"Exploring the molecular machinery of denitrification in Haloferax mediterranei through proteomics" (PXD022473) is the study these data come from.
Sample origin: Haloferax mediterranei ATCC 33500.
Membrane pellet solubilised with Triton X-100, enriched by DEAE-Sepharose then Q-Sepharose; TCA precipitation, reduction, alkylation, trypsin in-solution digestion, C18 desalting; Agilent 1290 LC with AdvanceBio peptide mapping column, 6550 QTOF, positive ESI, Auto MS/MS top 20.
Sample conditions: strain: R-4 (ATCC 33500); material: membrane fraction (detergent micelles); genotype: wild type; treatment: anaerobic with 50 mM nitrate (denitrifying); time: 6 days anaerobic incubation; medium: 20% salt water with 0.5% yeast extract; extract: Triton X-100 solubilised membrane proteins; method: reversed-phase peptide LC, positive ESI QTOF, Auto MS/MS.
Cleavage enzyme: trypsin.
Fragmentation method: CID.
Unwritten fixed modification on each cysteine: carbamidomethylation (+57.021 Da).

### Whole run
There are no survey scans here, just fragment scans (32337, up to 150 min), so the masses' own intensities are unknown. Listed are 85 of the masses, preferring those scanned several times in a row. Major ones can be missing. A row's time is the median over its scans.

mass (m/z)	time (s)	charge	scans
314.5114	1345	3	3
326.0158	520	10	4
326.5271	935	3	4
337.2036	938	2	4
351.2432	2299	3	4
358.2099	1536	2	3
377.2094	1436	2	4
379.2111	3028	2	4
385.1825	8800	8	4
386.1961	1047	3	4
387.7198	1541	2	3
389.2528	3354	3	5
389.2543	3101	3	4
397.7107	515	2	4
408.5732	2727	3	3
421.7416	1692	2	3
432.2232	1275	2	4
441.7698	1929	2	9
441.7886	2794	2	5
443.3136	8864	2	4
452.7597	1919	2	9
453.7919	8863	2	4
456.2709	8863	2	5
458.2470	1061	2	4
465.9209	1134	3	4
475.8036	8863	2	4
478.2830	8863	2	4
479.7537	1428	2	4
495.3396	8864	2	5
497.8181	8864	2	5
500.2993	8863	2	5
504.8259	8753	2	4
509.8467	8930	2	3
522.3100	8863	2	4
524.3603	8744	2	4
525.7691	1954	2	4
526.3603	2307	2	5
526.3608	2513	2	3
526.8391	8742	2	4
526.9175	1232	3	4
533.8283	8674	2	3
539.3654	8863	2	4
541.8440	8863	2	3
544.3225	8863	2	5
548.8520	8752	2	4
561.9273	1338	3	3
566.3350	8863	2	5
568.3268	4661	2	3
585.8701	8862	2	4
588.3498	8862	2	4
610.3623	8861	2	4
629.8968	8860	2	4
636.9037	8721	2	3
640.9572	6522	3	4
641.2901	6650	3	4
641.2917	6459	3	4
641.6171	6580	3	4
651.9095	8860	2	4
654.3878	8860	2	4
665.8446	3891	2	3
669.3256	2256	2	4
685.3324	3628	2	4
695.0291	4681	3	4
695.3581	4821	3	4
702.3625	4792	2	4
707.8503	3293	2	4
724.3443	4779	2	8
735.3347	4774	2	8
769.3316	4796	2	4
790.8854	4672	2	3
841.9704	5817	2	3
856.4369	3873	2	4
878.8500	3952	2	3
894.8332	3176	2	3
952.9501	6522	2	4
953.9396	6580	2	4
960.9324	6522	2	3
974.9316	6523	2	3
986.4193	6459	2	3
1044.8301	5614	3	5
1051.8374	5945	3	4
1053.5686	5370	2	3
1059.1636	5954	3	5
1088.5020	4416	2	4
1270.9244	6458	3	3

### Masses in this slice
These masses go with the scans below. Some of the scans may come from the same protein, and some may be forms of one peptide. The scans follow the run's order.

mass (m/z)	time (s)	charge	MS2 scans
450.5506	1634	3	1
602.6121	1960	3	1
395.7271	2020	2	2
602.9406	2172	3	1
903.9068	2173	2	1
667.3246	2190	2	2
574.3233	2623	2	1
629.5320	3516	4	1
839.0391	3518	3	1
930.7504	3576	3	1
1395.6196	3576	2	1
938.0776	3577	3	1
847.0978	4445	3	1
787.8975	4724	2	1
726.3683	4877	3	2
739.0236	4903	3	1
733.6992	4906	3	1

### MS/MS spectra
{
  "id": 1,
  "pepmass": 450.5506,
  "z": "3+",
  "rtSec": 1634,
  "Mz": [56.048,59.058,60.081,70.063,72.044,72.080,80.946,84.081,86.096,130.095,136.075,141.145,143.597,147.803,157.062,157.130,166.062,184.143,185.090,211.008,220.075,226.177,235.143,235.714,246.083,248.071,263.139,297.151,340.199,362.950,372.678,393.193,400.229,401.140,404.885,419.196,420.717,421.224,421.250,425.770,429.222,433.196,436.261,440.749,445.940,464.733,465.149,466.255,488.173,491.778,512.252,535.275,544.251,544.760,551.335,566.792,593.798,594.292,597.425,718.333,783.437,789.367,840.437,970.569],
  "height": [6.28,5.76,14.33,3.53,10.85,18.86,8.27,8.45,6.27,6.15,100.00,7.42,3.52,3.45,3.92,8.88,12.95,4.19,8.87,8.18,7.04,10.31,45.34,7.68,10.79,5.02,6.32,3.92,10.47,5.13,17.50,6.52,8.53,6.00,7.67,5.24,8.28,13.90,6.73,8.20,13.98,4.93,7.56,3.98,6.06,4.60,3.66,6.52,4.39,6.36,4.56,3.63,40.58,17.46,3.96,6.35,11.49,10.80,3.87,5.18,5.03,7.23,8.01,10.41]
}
Candidate peptides: {"YVCSPHAALGM[Oxidation]K": 0.90}
Fragment ions: [(70.063, "imm. P"), (72.080, "imm. V"), (84.081, "imm. K-NH3"), (86.096, "imm. L/I"), (136.075, "imm. Y"), (235.143, "a2"), (263.139, "b2"), (420.717, "y8++"), (512.252, "y10-CH4SO++"), (544.251, "y10++"), (593.798, "y11++"), (840.437, "y8")]

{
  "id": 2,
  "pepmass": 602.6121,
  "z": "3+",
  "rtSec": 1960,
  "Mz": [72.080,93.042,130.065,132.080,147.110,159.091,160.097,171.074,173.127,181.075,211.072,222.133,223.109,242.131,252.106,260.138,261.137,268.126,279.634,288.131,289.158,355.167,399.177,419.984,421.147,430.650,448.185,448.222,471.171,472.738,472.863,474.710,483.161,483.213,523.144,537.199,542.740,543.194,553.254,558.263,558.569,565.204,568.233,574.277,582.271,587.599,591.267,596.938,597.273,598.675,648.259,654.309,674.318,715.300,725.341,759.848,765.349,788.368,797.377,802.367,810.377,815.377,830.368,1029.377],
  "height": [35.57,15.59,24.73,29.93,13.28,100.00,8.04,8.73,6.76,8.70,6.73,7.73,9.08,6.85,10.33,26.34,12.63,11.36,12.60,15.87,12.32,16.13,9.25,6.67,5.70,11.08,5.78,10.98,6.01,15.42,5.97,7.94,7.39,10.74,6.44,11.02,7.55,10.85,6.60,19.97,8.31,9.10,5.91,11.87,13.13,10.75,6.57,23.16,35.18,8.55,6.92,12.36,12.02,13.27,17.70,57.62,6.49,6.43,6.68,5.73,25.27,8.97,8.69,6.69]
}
Candidate peptides: {"WTGNGGSHNVAATDGSFK": 0.99}
Fragment ions: [(72.080, "imm. V"), (147.110, "y1"), (159.091, "imm. W"), (260.138, "a2"), (268.126, "y5-H2O++"), (288.131, "b2"), (399.177, "b8++"), (448.222, "y9++"), (553.254, "y5"), (596.938, "prec-NH3+++"), (597.273, "prec-NH3+++ iso1"), (654.309, "y6"), (674.318, "y14++"), (725.341, "y7"), (759.848, "y16++"), (810.377, "y17++"), (830.368, "b17++")]

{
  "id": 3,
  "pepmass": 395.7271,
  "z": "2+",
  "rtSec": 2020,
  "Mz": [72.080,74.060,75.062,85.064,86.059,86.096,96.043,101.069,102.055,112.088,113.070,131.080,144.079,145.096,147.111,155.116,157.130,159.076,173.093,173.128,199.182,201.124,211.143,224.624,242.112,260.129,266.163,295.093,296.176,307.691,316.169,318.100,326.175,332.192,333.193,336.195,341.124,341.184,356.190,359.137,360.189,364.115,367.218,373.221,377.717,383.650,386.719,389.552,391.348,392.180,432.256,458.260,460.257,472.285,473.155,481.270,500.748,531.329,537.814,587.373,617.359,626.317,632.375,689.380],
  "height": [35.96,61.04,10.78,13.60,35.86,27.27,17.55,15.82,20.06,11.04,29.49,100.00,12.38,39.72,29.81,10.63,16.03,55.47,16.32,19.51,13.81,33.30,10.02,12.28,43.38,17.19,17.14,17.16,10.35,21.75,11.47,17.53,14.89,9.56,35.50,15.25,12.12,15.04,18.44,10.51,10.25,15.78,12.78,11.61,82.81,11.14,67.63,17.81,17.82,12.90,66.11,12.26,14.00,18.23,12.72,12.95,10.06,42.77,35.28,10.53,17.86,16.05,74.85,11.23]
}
Candidate peptides: {"GTTVVWK": 0.99}
Fragment ions: [(72.080, "imm. V"), (74.060, "imm. T"), (75.062, "imm. T iso1"), (131.080, "a2"), (147.111, "y1"), (159.076, "b2"), (173.128, "int(TV-CO)"), (201.124, "int(TV)"), (242.112, "b3-H2O"), (260.129, "b3"), (266.163, "y4++"), (307.691, "y5-H2O++"), (316.169, "y2-NH3"), (333.193, "y2"), (341.184, "b4-H2O"), (367.218, "y6++"), (386.719, "prec-H2O++"), (432.256, "y3"), (458.260, "b5"), (531.329, "y4"), (626.317, "b6-H2O"), (632.375, "y5")]

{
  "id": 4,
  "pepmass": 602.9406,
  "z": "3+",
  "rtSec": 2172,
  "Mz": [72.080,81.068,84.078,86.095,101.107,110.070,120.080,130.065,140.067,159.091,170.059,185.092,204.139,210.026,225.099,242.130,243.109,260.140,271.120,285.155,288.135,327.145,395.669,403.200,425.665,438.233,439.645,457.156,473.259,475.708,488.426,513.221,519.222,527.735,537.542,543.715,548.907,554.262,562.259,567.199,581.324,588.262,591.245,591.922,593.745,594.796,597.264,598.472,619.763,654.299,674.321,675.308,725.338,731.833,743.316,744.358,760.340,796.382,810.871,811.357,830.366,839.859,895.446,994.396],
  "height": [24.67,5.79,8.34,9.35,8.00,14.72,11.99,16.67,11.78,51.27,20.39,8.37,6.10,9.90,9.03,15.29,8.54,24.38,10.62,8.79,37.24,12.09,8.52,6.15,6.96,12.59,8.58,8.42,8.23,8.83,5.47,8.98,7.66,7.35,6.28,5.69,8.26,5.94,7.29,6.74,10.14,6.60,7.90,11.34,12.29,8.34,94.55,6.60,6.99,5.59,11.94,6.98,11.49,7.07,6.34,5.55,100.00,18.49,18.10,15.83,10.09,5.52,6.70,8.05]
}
Against scan 2, this peptide measures about 0.99 Da heavier. The peaks in common include that scan's b2, y6, y7 and y14++. Shifted by that mass, divided by the ion's charge: that scan's y16++ to 760.340, y17++ to 810.871.
Candidate peptides: {"WTGN[Deamidated]GGSHNVAATDGSFK": 0.95}
Fragment ions: [(72.080, "imm. V"), (101.107, "imm. K"), (110.070, "imm. H"), (120.080, "imm. F"), (159.091, "imm. W"), (225.099, "int(SH)"), (260.140, "a2"), (285.155, "int(NVA)"), (288.135, "b2"), (327.145, "b3-H2O"), (438.233, "y4"), (597.264, "prec-NH3+++"), (654.299, "y6"), (674.321, "y14++"), (725.338, "y7"), (731.833, "y15++"), (760.340, "y16++"), (796.382, "y8"), (810.871, "y17++"), (895.446, "y9"), (994.396, "b10-NH3")]

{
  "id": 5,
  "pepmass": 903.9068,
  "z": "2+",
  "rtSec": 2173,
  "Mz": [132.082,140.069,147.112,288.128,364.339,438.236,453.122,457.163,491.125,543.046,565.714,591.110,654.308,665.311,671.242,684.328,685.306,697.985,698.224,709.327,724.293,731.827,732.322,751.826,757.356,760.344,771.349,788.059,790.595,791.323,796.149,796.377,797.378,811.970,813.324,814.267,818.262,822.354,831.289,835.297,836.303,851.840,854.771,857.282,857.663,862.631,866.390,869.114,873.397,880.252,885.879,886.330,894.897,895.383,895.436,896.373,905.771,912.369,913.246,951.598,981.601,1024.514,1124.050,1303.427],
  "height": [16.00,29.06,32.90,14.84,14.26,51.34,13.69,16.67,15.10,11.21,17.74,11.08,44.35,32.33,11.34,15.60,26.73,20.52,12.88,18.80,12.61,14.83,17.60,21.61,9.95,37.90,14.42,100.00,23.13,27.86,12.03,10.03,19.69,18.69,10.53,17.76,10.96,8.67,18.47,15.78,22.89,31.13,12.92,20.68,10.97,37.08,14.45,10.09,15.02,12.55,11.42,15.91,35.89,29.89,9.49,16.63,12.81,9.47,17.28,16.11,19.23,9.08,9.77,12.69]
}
Candidate peptides: {"WTGN[Deamidated]GGSHNVAATDGSFK": 0.45, "WTGNGGSHN[Deamidated]VAATDGSFK": 0.20}
The site of the modification is ambiguous.
Fragment ions for the leading candidate: [(147.112, "y1"), (438.236, "y4"), (654.308, "y6"), (665.311, "y14-H2O++"), (731.827, "y15++"), (751.826, "y16-NH3++"), (760.344, "y16++"), (796.377, "y8"), (822.354, "b17-NH3++"), (894.897, "prec-H2O++"), (895.383, "prec-NH3++"), (895.436, "y9"), (912.369, "b9")]

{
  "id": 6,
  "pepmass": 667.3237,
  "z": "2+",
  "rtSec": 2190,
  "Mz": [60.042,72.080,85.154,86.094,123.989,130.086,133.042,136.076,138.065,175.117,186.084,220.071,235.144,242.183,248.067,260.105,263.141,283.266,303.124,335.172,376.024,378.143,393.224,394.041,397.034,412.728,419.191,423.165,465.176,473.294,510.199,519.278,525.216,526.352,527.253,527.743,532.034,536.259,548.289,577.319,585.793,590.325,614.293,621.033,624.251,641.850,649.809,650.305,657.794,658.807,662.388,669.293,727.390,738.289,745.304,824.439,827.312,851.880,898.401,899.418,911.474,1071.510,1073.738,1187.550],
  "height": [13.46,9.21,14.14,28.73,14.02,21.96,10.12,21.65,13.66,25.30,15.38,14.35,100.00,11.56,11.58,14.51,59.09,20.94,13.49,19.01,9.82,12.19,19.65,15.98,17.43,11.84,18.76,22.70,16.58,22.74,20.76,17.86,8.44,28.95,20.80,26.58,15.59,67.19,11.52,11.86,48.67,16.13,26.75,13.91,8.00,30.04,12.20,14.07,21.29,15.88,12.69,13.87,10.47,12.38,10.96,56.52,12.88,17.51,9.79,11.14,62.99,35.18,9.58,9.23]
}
Compared with scan 1, the neutral mass is about 16.00 Da lighter. Recurring here: scan 1's b2. Moved by the same mass, divided by the ion's charge: that scan's y8 to 824.439, y8++ to 412.728, y10++ to 536.259, y11++ to 585.793.
Candidate peptides: {"YVCSPHAALGMK": 0.99}
Fragment ions: [(72.080, "imm. V"), (86.094, "imm. L/I"), (130.086, "y1-NH3"), (133.042, "imm. C(cam)"), (136.076, "imm. Y"), (235.144, "a2"), (248.067, "int(CS)"), (260.105, "int(VC)"), (263.141, "b2"), (335.172, "y3"), (393.224, "int(HAAL)"), (412.728, "y8++"), (423.165, "b3"), (510.199, "b4"), (527.253, "y10-H2O++"), (527.743, "y10-NH3++"), (536.259, "y10++"), (585.793, "y11++"), (590.325, "y6"), (658.807, "prec-NH3++"), (727.390, "y7"), (824.439, "y8"), (911.474, "y9"), (1071.510, "y10"), (1187.550, "b11")]

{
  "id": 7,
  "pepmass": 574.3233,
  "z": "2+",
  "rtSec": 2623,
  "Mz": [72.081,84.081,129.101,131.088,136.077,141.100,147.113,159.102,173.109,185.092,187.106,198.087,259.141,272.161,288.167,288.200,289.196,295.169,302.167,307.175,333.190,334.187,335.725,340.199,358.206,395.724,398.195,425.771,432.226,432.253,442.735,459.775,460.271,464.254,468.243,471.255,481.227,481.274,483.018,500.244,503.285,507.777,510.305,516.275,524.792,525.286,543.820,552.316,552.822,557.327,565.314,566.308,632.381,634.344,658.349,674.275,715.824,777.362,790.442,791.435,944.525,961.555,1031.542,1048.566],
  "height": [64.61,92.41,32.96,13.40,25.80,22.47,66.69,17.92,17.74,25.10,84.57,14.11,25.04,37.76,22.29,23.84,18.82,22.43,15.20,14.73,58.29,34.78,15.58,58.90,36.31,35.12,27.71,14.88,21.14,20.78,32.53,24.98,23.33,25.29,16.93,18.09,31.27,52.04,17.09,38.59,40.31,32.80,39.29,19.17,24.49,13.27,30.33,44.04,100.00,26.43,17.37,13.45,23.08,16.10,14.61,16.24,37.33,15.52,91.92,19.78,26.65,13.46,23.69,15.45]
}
Against scan 3, this peptide measures about 357.19 Da heavier. Recurring here: scan 3's y1, y2, y3 and y5. Moved by the same mass: scan 3's b2 to 516.275 (b5 here).
Candidate peptides: {"VSK[Carbamyl]GTTVVWK": 0.90}
Fragment ions: [(72.081, "imm. V"), (84.081, "imm. K-NH3"), (129.101, "y1-H2O"), (147.113, "y1"), (187.106, "b2"), (302.167, "int(TTV)"), (333.190, "y2"), (340.199, "b3-H2O"), (358.206, "b3"), (395.724, "y7++"), (398.195, "b4-NH3"), (432.253, "y3"), (481.274, "y8++"), (516.275, "b5"), (524.792, "y9++"), (565.314, "prec-H2O++"), (632.381, "y5"), (790.442, "y7"), (944.525, "y8-NH3"), (961.555, "y8"), (1031.542, "y9-NH3"), (1048.566, "y9")]

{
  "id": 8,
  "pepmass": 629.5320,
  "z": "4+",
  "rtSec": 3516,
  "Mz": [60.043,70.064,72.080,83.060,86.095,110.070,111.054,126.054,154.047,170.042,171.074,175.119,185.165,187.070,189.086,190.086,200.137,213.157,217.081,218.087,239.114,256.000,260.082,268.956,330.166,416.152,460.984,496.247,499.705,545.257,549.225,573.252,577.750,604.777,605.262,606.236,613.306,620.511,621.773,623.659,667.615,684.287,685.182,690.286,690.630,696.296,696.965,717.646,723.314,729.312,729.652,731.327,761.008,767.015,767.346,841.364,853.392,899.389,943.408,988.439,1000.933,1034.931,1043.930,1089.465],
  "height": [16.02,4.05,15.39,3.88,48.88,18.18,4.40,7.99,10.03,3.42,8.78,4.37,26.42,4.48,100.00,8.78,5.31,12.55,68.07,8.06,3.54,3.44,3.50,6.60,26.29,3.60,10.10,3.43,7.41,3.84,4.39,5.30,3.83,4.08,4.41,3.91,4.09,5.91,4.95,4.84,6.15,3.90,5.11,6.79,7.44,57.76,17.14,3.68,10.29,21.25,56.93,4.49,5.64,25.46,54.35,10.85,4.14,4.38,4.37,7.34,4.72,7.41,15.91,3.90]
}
Candidate peptides: {"SELVSDSGHTFEHTFDETGTYR": 0.90}
Fragment ions: [(60.043, "a1"), (72.080, "imm. V"), (86.095, "imm. L/I"), (110.070, "imm. H"), (175.119, "y1"), (185.165, "int(LV-CO)"), (189.086, "a2"), (213.157, "int(LV)"), (217.081, "b2"), (239.114, "int(HT)"), (330.166, "b3"), (496.247, "y4"), (604.777, "y10-H2O++"), (605.262, "y10-NH3++"), (696.296, "y18+++"), (729.312, "y19+++"), (767.015, "y20+++"), (767.346, "y20+++ iso1"), (841.364, "y7"), (899.389, "y15++"), (988.439, "y8"), (1034.931, "y18-H2O++"), (1043.930, "y18++"), (1089.465, "y9")]

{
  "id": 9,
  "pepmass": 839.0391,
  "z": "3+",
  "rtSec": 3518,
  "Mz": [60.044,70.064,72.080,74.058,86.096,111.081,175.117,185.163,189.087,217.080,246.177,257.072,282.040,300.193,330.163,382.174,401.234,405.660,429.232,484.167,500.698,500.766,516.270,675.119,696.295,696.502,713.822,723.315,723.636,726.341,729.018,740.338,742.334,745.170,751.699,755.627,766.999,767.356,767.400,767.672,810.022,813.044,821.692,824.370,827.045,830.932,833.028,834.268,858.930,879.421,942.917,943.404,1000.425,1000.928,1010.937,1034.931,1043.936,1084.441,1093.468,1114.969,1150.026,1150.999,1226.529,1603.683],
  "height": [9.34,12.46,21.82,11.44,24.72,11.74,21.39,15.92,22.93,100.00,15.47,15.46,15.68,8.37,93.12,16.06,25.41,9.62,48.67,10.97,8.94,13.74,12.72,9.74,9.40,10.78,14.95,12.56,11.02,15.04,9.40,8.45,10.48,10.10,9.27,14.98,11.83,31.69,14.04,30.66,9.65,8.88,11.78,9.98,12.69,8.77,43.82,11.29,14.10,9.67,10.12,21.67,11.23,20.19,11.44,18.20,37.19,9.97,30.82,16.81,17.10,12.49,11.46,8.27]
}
Same neutral mass as scan 8, at another charge and at about the same time. Recurring here: that scan's b2, b3, y1 and y18++.
Candidate peptides: {"SELVSDSGHTFEHTFDETGTYR": 0.90}
Fragment ions: [(60.044, "a1"), (72.080, "imm. V"), (86.096, "imm. L/I"), (175.117, "y1"), (189.087, "a2"), (217.080, "b2"), (330.163, "b3"), (401.234, "a4"), (429.232, "b4"), (516.270, "b5"), (713.822, "b13++"), (726.341, "y6"), (810.022, "y21+++"), (833.028, "prec-H2O+++"), (942.917, "y16++"), (1000.425, "y17++"), (1000.928, "y17++ iso1"), (1034.931, "y18-H2O++"), (1043.936, "y18++"), (1093.468, "y19++"), (1150.026, "y20++"), (1226.529, "y10"), (1603.683, "y13")]

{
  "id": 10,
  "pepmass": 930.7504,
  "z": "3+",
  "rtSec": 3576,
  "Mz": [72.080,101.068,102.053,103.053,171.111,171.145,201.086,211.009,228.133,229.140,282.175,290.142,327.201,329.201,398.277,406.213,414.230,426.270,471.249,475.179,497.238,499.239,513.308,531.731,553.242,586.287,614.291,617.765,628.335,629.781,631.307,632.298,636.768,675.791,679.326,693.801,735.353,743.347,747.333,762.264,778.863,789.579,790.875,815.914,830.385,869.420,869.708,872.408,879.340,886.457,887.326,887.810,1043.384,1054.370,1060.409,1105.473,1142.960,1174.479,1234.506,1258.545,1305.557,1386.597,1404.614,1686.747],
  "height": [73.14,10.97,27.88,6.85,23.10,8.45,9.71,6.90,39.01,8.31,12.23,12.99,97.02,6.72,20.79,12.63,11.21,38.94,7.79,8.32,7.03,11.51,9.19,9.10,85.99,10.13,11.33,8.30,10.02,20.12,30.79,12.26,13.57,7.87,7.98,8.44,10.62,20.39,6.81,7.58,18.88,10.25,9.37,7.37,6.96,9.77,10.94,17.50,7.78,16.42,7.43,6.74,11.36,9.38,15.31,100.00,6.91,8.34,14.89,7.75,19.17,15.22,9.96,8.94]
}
Candidate peptides: {"GAVVVSDDEGGSNAQVAEPFDDPETER": 0.99}
Fragment ions: [(72.080, "imm. V"), (102.053, "imm. E"), (171.111, "int(AV)"), (201.086, "int(AE)"), (228.133, "b3"), (327.201, "b4"), (398.277, "a5"), (426.270, "b5"), (475.179, "int(PFDD)"), (513.308, "b6"), (553.242, "y9++"), (617.765, "y10++"), (628.335, "b7"), (631.307, "y5"), (693.801, "y12-H2O++"), (743.347, "b8"), (872.408, "b9"), (1105.473, "y9"), (1174.479, "y22-NH3++"), (1234.506, "y10"), (1258.545, "b14"), (1305.557, "y11"), (1386.597, "b15"), (1404.614, "y12")]

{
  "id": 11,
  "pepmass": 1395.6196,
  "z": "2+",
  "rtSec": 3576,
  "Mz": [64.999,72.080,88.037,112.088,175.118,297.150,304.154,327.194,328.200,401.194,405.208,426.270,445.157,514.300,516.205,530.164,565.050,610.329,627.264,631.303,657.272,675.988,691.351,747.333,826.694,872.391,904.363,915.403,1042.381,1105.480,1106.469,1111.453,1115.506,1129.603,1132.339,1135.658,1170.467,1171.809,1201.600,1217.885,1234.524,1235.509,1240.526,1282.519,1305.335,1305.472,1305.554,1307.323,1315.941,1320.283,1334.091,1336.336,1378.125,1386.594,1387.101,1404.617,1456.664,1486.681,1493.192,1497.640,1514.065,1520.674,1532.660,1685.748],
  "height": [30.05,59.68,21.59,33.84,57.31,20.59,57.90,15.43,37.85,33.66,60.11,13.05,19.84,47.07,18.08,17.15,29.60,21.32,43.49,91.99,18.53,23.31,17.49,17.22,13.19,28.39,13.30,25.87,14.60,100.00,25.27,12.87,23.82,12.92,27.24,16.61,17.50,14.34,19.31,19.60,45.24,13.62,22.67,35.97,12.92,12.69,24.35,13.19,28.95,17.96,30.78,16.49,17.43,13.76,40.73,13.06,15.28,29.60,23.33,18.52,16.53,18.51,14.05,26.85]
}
The same neutral mass as scan 10, at another charge and at about the same time. The peaks in common include that scan's b5, b9, b15, y5, y9, y10, y11 and y12.
Candidate peptides: {"GAVVVSDDEGGSNAQVAEPFDDPETER": 0.90}
Fragment ions: [(72.080, "imm. V"), (175.118, "y1"), (304.154, "y2"), (327.194, "b4"), (405.208, "y3"), (426.270, "b5"), (631.303, "y5"), (872.391, "b9"), (1105.480, "y9"), (1170.467, "b13-NH3"), (1234.524, "y10"), (1240.526, "b14-H2O"), (1305.554, "y11"), (1386.594, "b15"), (1387.101, "prec-NH3++"), (1404.617, "y12"), (1532.660, "y13"), (1685.748, "b18")]

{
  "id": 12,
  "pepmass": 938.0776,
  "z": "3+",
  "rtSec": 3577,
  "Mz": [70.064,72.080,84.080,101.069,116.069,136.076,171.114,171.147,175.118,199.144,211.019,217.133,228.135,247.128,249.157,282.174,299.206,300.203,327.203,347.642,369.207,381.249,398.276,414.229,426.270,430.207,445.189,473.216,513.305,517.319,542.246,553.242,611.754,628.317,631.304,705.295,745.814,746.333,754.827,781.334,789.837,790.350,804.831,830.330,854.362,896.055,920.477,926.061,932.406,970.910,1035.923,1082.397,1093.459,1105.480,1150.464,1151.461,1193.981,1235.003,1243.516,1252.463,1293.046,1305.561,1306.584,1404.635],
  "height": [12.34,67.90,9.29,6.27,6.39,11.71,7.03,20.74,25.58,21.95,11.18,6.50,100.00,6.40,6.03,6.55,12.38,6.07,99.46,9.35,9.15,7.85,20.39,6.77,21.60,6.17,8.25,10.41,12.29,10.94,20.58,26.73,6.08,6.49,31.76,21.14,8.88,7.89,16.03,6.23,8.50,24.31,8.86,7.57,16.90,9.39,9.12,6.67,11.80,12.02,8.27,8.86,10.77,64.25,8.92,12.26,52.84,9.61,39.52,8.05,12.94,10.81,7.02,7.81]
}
Candidate peptides: {"GAVVVSDDEGGSNAQVAEPFDDPETER, carrying a sodium ion in place of a proton (+21.982 Da) at an undetermined site": 0.40}
Fragment ions: [(70.064, "imm. P"), (72.080, "imm. V"), (101.069, "a2"), (171.114, "int(AV)"), (171.147, "int(VV-CO)"), (175.118, "y1"), (199.144, "int(VV)"), (228.135, "b3"), (299.206, "a4"), (327.203, "b4"), (398.276, "a5"), (426.270, "b5"), (513.305, "b6"), (553.242, "y9++"), (631.304, "y5"), (746.333, "y6"), (932.406, "prec-NH3+++"), (1105.480, "y9"), (1150.464, "y21++"), (1193.981, "y22++"), (1235.003, "y23-NH3++"), (1243.516, "y23++"), (1293.046, "y24++"), (1305.561, "y11"), (1404.635, "y12")]

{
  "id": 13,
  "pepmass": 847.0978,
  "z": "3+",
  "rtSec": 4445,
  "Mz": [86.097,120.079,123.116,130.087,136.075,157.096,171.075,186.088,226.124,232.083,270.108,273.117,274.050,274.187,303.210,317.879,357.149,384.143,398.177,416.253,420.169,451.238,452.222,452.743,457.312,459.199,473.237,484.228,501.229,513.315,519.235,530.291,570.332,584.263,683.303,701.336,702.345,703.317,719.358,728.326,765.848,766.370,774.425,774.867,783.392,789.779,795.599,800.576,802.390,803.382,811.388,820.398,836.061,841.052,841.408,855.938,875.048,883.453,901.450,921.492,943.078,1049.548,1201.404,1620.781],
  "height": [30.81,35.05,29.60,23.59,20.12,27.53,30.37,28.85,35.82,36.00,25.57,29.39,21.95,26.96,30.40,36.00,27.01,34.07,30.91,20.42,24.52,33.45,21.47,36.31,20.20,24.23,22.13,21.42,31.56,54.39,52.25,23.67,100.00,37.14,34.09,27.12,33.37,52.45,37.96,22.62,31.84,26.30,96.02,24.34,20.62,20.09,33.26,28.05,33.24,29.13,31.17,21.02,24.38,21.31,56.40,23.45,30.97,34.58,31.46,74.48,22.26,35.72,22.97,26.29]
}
Candidate peptides: {"TGSSSVTVTVGSQANNGAFGFGPAAVR": 0.90}
Fragment ions: [(120.079, "imm. F"), (273.117, "int(GSQ)"), (274.187, "y2"), (357.149, "int(ANNG)"), (420.169, "b5"), (452.743, "y9-NH3++"), (501.229, "b6-H2O"), (513.315, "y5"), (519.235, "b6"), (570.332, "y6"), (701.336, "b8-H2O"), (719.358, "b8"), (774.425, "y8"), (802.390, "b9-H2O"), (820.398, "b9"), (841.408, "prec-NH3+++"), (901.450, "b10-H2O"), (921.492, "y9"), (1049.548, "y11"), (1620.781, "y17")]

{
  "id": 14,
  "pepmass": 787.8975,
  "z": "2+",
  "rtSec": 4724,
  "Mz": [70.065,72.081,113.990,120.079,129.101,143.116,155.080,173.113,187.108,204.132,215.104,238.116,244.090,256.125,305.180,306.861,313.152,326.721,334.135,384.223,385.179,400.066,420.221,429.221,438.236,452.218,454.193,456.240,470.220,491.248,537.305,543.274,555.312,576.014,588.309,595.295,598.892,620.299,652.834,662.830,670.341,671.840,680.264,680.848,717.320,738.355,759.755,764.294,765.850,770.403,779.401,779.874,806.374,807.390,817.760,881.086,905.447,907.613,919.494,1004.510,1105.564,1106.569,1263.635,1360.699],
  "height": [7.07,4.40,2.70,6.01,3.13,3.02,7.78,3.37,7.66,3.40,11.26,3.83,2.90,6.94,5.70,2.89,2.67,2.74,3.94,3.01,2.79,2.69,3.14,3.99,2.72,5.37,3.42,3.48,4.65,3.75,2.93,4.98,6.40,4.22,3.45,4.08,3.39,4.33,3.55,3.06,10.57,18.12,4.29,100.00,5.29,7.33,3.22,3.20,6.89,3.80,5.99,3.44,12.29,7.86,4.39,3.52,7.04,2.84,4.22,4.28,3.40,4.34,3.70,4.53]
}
Candidate peptides: {"VDPGTTVVWEWTGK": 0.99}
Fragment ions: [(70.065, "imm. P"), (72.081, "imm. V"), (129.101, "y1-H2O"), (155.080, "int(PG)"), (187.108, "a2"), (204.132, "y2"), (215.104, "b2"), (305.180, "y3"), (452.218, "b5-H2O"), (456.240, "int(PGTTV)"), (470.220, "b5"), (555.312, "int(PGTTVV)"), (595.295, "y10-NH3++"), (620.299, "y5"), (670.341, "b7"), (671.840, "y12-H2O++"), (680.848, "y12++"), (738.355, "y13++"), (806.374, "y6"), (905.447, "y7"), (1004.510, "y8"), (1105.564, "y9"), (1106.569, "y9 iso1"), (1263.635, "y11"), (1360.699, "y12")]

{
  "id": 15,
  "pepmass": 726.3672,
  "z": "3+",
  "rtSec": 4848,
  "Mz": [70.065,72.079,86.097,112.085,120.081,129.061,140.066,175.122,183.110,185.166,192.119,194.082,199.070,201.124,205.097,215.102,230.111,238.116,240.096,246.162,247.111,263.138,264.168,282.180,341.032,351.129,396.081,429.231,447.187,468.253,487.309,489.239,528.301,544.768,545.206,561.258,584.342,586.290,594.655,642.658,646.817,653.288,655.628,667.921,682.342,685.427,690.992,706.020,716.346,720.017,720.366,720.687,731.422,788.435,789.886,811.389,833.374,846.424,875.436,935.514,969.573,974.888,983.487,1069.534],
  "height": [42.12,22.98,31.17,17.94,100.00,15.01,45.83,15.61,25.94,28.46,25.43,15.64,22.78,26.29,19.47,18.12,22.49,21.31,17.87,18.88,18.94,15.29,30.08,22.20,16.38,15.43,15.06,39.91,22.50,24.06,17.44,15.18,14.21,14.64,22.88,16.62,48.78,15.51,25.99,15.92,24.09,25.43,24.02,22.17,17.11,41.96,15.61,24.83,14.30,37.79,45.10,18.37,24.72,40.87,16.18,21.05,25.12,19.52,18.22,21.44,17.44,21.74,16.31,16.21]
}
Candidate peptides: {"VTVEVGTQANDGAFGFGPAAIR": 0.90}
Fragment ions: [(70.065, "imm. P"), (72.079, "imm. V"), (86.097, "imm. L/I"), (112.085, "imm. R-NH3"), (120.081, "imm. F"), (175.122, "y1"), (183.110, "b2-H2O"), (201.124, "b2"), (205.097, "int(FG)"), (230.111, "int(TQ)"), (264.168, "y5++"), (282.180, "b3-H2O"), (429.231, "b4"), (468.253, "y9++"), (528.301, "b5"), (584.342, "y6"), (646.817, "y13++"), (682.342, "y14++"), (720.366, "prec-H2O+++"), (720.687, "prec-NH3+++"), (731.422, "y7"), (788.435, "y8"), (935.514, "y9")]

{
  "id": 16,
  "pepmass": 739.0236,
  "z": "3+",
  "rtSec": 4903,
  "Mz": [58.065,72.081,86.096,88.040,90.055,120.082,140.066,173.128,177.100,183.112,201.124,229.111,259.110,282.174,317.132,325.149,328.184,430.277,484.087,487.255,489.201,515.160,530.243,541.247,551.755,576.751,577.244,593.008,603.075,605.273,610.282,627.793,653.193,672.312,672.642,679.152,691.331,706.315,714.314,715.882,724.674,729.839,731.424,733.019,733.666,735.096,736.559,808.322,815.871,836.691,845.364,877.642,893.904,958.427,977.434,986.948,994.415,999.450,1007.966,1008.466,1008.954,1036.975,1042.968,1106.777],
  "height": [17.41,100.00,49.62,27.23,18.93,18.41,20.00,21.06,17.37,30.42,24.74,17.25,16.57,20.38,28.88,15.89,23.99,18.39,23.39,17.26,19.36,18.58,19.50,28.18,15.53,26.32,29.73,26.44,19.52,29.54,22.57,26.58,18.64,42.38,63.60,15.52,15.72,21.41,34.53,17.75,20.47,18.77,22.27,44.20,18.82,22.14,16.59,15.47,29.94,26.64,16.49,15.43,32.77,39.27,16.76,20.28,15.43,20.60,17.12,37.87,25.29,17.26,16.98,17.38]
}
Candidate peptides: {"VTVEVGTQANDGAFGFGPAAIR with a potassium ion in place of a proton (+37.956 Da) (unlocalised)": 0.25}
Fragment ions: [(72.081, "imm. V"), (86.096, "imm. L/I"), (120.082, "imm. F"), (173.128, "a2"), (183.112, "b2-H2O"), (201.124, "b2"), (328.184, "int(VEV)"), (430.277, "y4"), (672.312, "y20+++"), (672.642, "y20+++ iso1"), (731.424, "y7"), (733.019, "prec-H2O+++"), (815.871, "y16++"), (893.904, "y18++"), (958.427, "y19++"), (999.450, "y20-NH3++"), (1007.966, "y20++"), (1008.466, "y20++ iso1")]

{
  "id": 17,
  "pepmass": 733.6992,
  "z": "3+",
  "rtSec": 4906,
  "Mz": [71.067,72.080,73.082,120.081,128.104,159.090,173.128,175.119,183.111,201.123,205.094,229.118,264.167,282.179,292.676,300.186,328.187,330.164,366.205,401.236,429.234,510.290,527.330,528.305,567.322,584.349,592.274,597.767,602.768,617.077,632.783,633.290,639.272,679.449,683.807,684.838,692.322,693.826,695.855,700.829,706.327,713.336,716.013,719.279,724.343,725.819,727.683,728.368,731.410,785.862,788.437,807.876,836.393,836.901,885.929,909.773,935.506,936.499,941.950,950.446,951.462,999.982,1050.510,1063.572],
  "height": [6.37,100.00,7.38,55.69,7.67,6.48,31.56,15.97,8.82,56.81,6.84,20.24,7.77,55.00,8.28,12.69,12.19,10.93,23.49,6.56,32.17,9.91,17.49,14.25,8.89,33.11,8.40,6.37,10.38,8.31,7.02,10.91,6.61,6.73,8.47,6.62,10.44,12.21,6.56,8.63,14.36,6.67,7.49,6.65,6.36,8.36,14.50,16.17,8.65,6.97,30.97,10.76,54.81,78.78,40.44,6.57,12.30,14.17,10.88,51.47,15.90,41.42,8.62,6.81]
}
Relative to scan 15, this peptide measures about 22.00 Da heavier. Recurring here: scan 15's b4, b5, y1, y5++, y6, y7, y8 and y9.
Candidate peptides: {"VTVEVGTQANDGAFGFGPAAIR and a sodium ion in place of a proton (+21.982 Da), position not fixed by the fragments": 0.90}
Fragment ions: [(72.080, "imm. V"), (73.082, "imm. V iso1"), (120.081, "imm. F"), (173.128, "a2"), (175.119, "y1"), (183.111, "b2-H2O"), (201.123, "b2"), (205.094, "int(FG)"), (229.118, "int(VE)"), (264.167, "y5++"), (282.179, "b3-H2O"), (292.676, "y6++"), (300.186, "b3"), (328.187, "int(VEV)"), (330.164, "int(TVE)"), (401.236, "a4"), (429.234, "b4"), (510.290, "b5-H2O"), (527.330, "y5"), (528.305, "b5"), (584.349, "y6"), (592.274, "y12-NH3++"), (727.683, "prec-H2O+++"), (731.410, "y7"), (788.437, "y8"), (807.876, "y16++"), (836.393, "y17++"), (836.901, "y17++ iso1"), (885.929, "y18++"), (935.506, "y9"), (941.950, "y19-NH3++"), (950.446, "y19++"), (999.982, "y20++"), (1050.510, "y21++"), (1063.572, "y11")]

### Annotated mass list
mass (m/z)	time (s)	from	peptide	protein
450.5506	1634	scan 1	YVCSPHAALGM[Oxidation]K	hcp5
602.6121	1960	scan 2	WTGNGGSHNVAATDGSFK	hcp5
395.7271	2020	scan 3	GTTVVWK	hcp5
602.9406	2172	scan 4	WTGN[Deamidated]GGSHNVAATDGSFK	hcp5
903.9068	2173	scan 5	WTGN[Deamidated]GGSHNVAATDGSFK (only a guess)	hcp5, if the peptide is right
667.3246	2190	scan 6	YVCSPHAALGMK	hcp5
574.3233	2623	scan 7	VSK[Carbamyl]GTTVVWK	hcp5
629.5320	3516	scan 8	SELVSDSGHTFEHTFDETGTYR	hcp5
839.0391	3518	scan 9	SELVSDSGHTFEHTFDETGTYR	hcp5
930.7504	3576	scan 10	GAVVVSDDEGGSNAQVAEPFDDPETER	hcp5
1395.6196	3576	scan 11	GAVVVSDDEGGSNAQVAEPFDDPETER	hcp5
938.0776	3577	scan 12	GAVVVSDDEGGSNAQVAEPFDDPETER, carrying a sodium ion in place of a proton (+21.982 Da) at an undetermined site (only a guess)	hcp5, if the peptide is right
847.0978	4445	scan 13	TGSSSVTVTVGSQANNGAFGFGPAAVR	hcp5
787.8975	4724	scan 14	VDPGTTVVWEWTGK	hcp5
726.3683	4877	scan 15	VTVEVGTQANDGAFGFGPAAIR	hcp5
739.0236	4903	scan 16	VTVEVGTQANDGAFGFGPAAIR plus a potassium ion in place of a proton (+37.956 Da), site not determined (only a guess)	hcp5, if the peptide is right
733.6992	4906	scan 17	VTVEVGTQANDGAFGFGPAAIR and a sodium ion in place of a proton (+21.982 Da), position not fixed by the fragments	hcp5

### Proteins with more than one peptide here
- Scans 1, 2, 3, 4, 6, 7, 8, 9, 10, 11, 13, 14, 15 and 17: 9 peptides of Halocyanin (hcp5, I3R6L9). These scans cover residues 63-103, 140-151, 214-285 and 298-324 of its 366 residues. Scans 5, 12 and 16 may belong here too.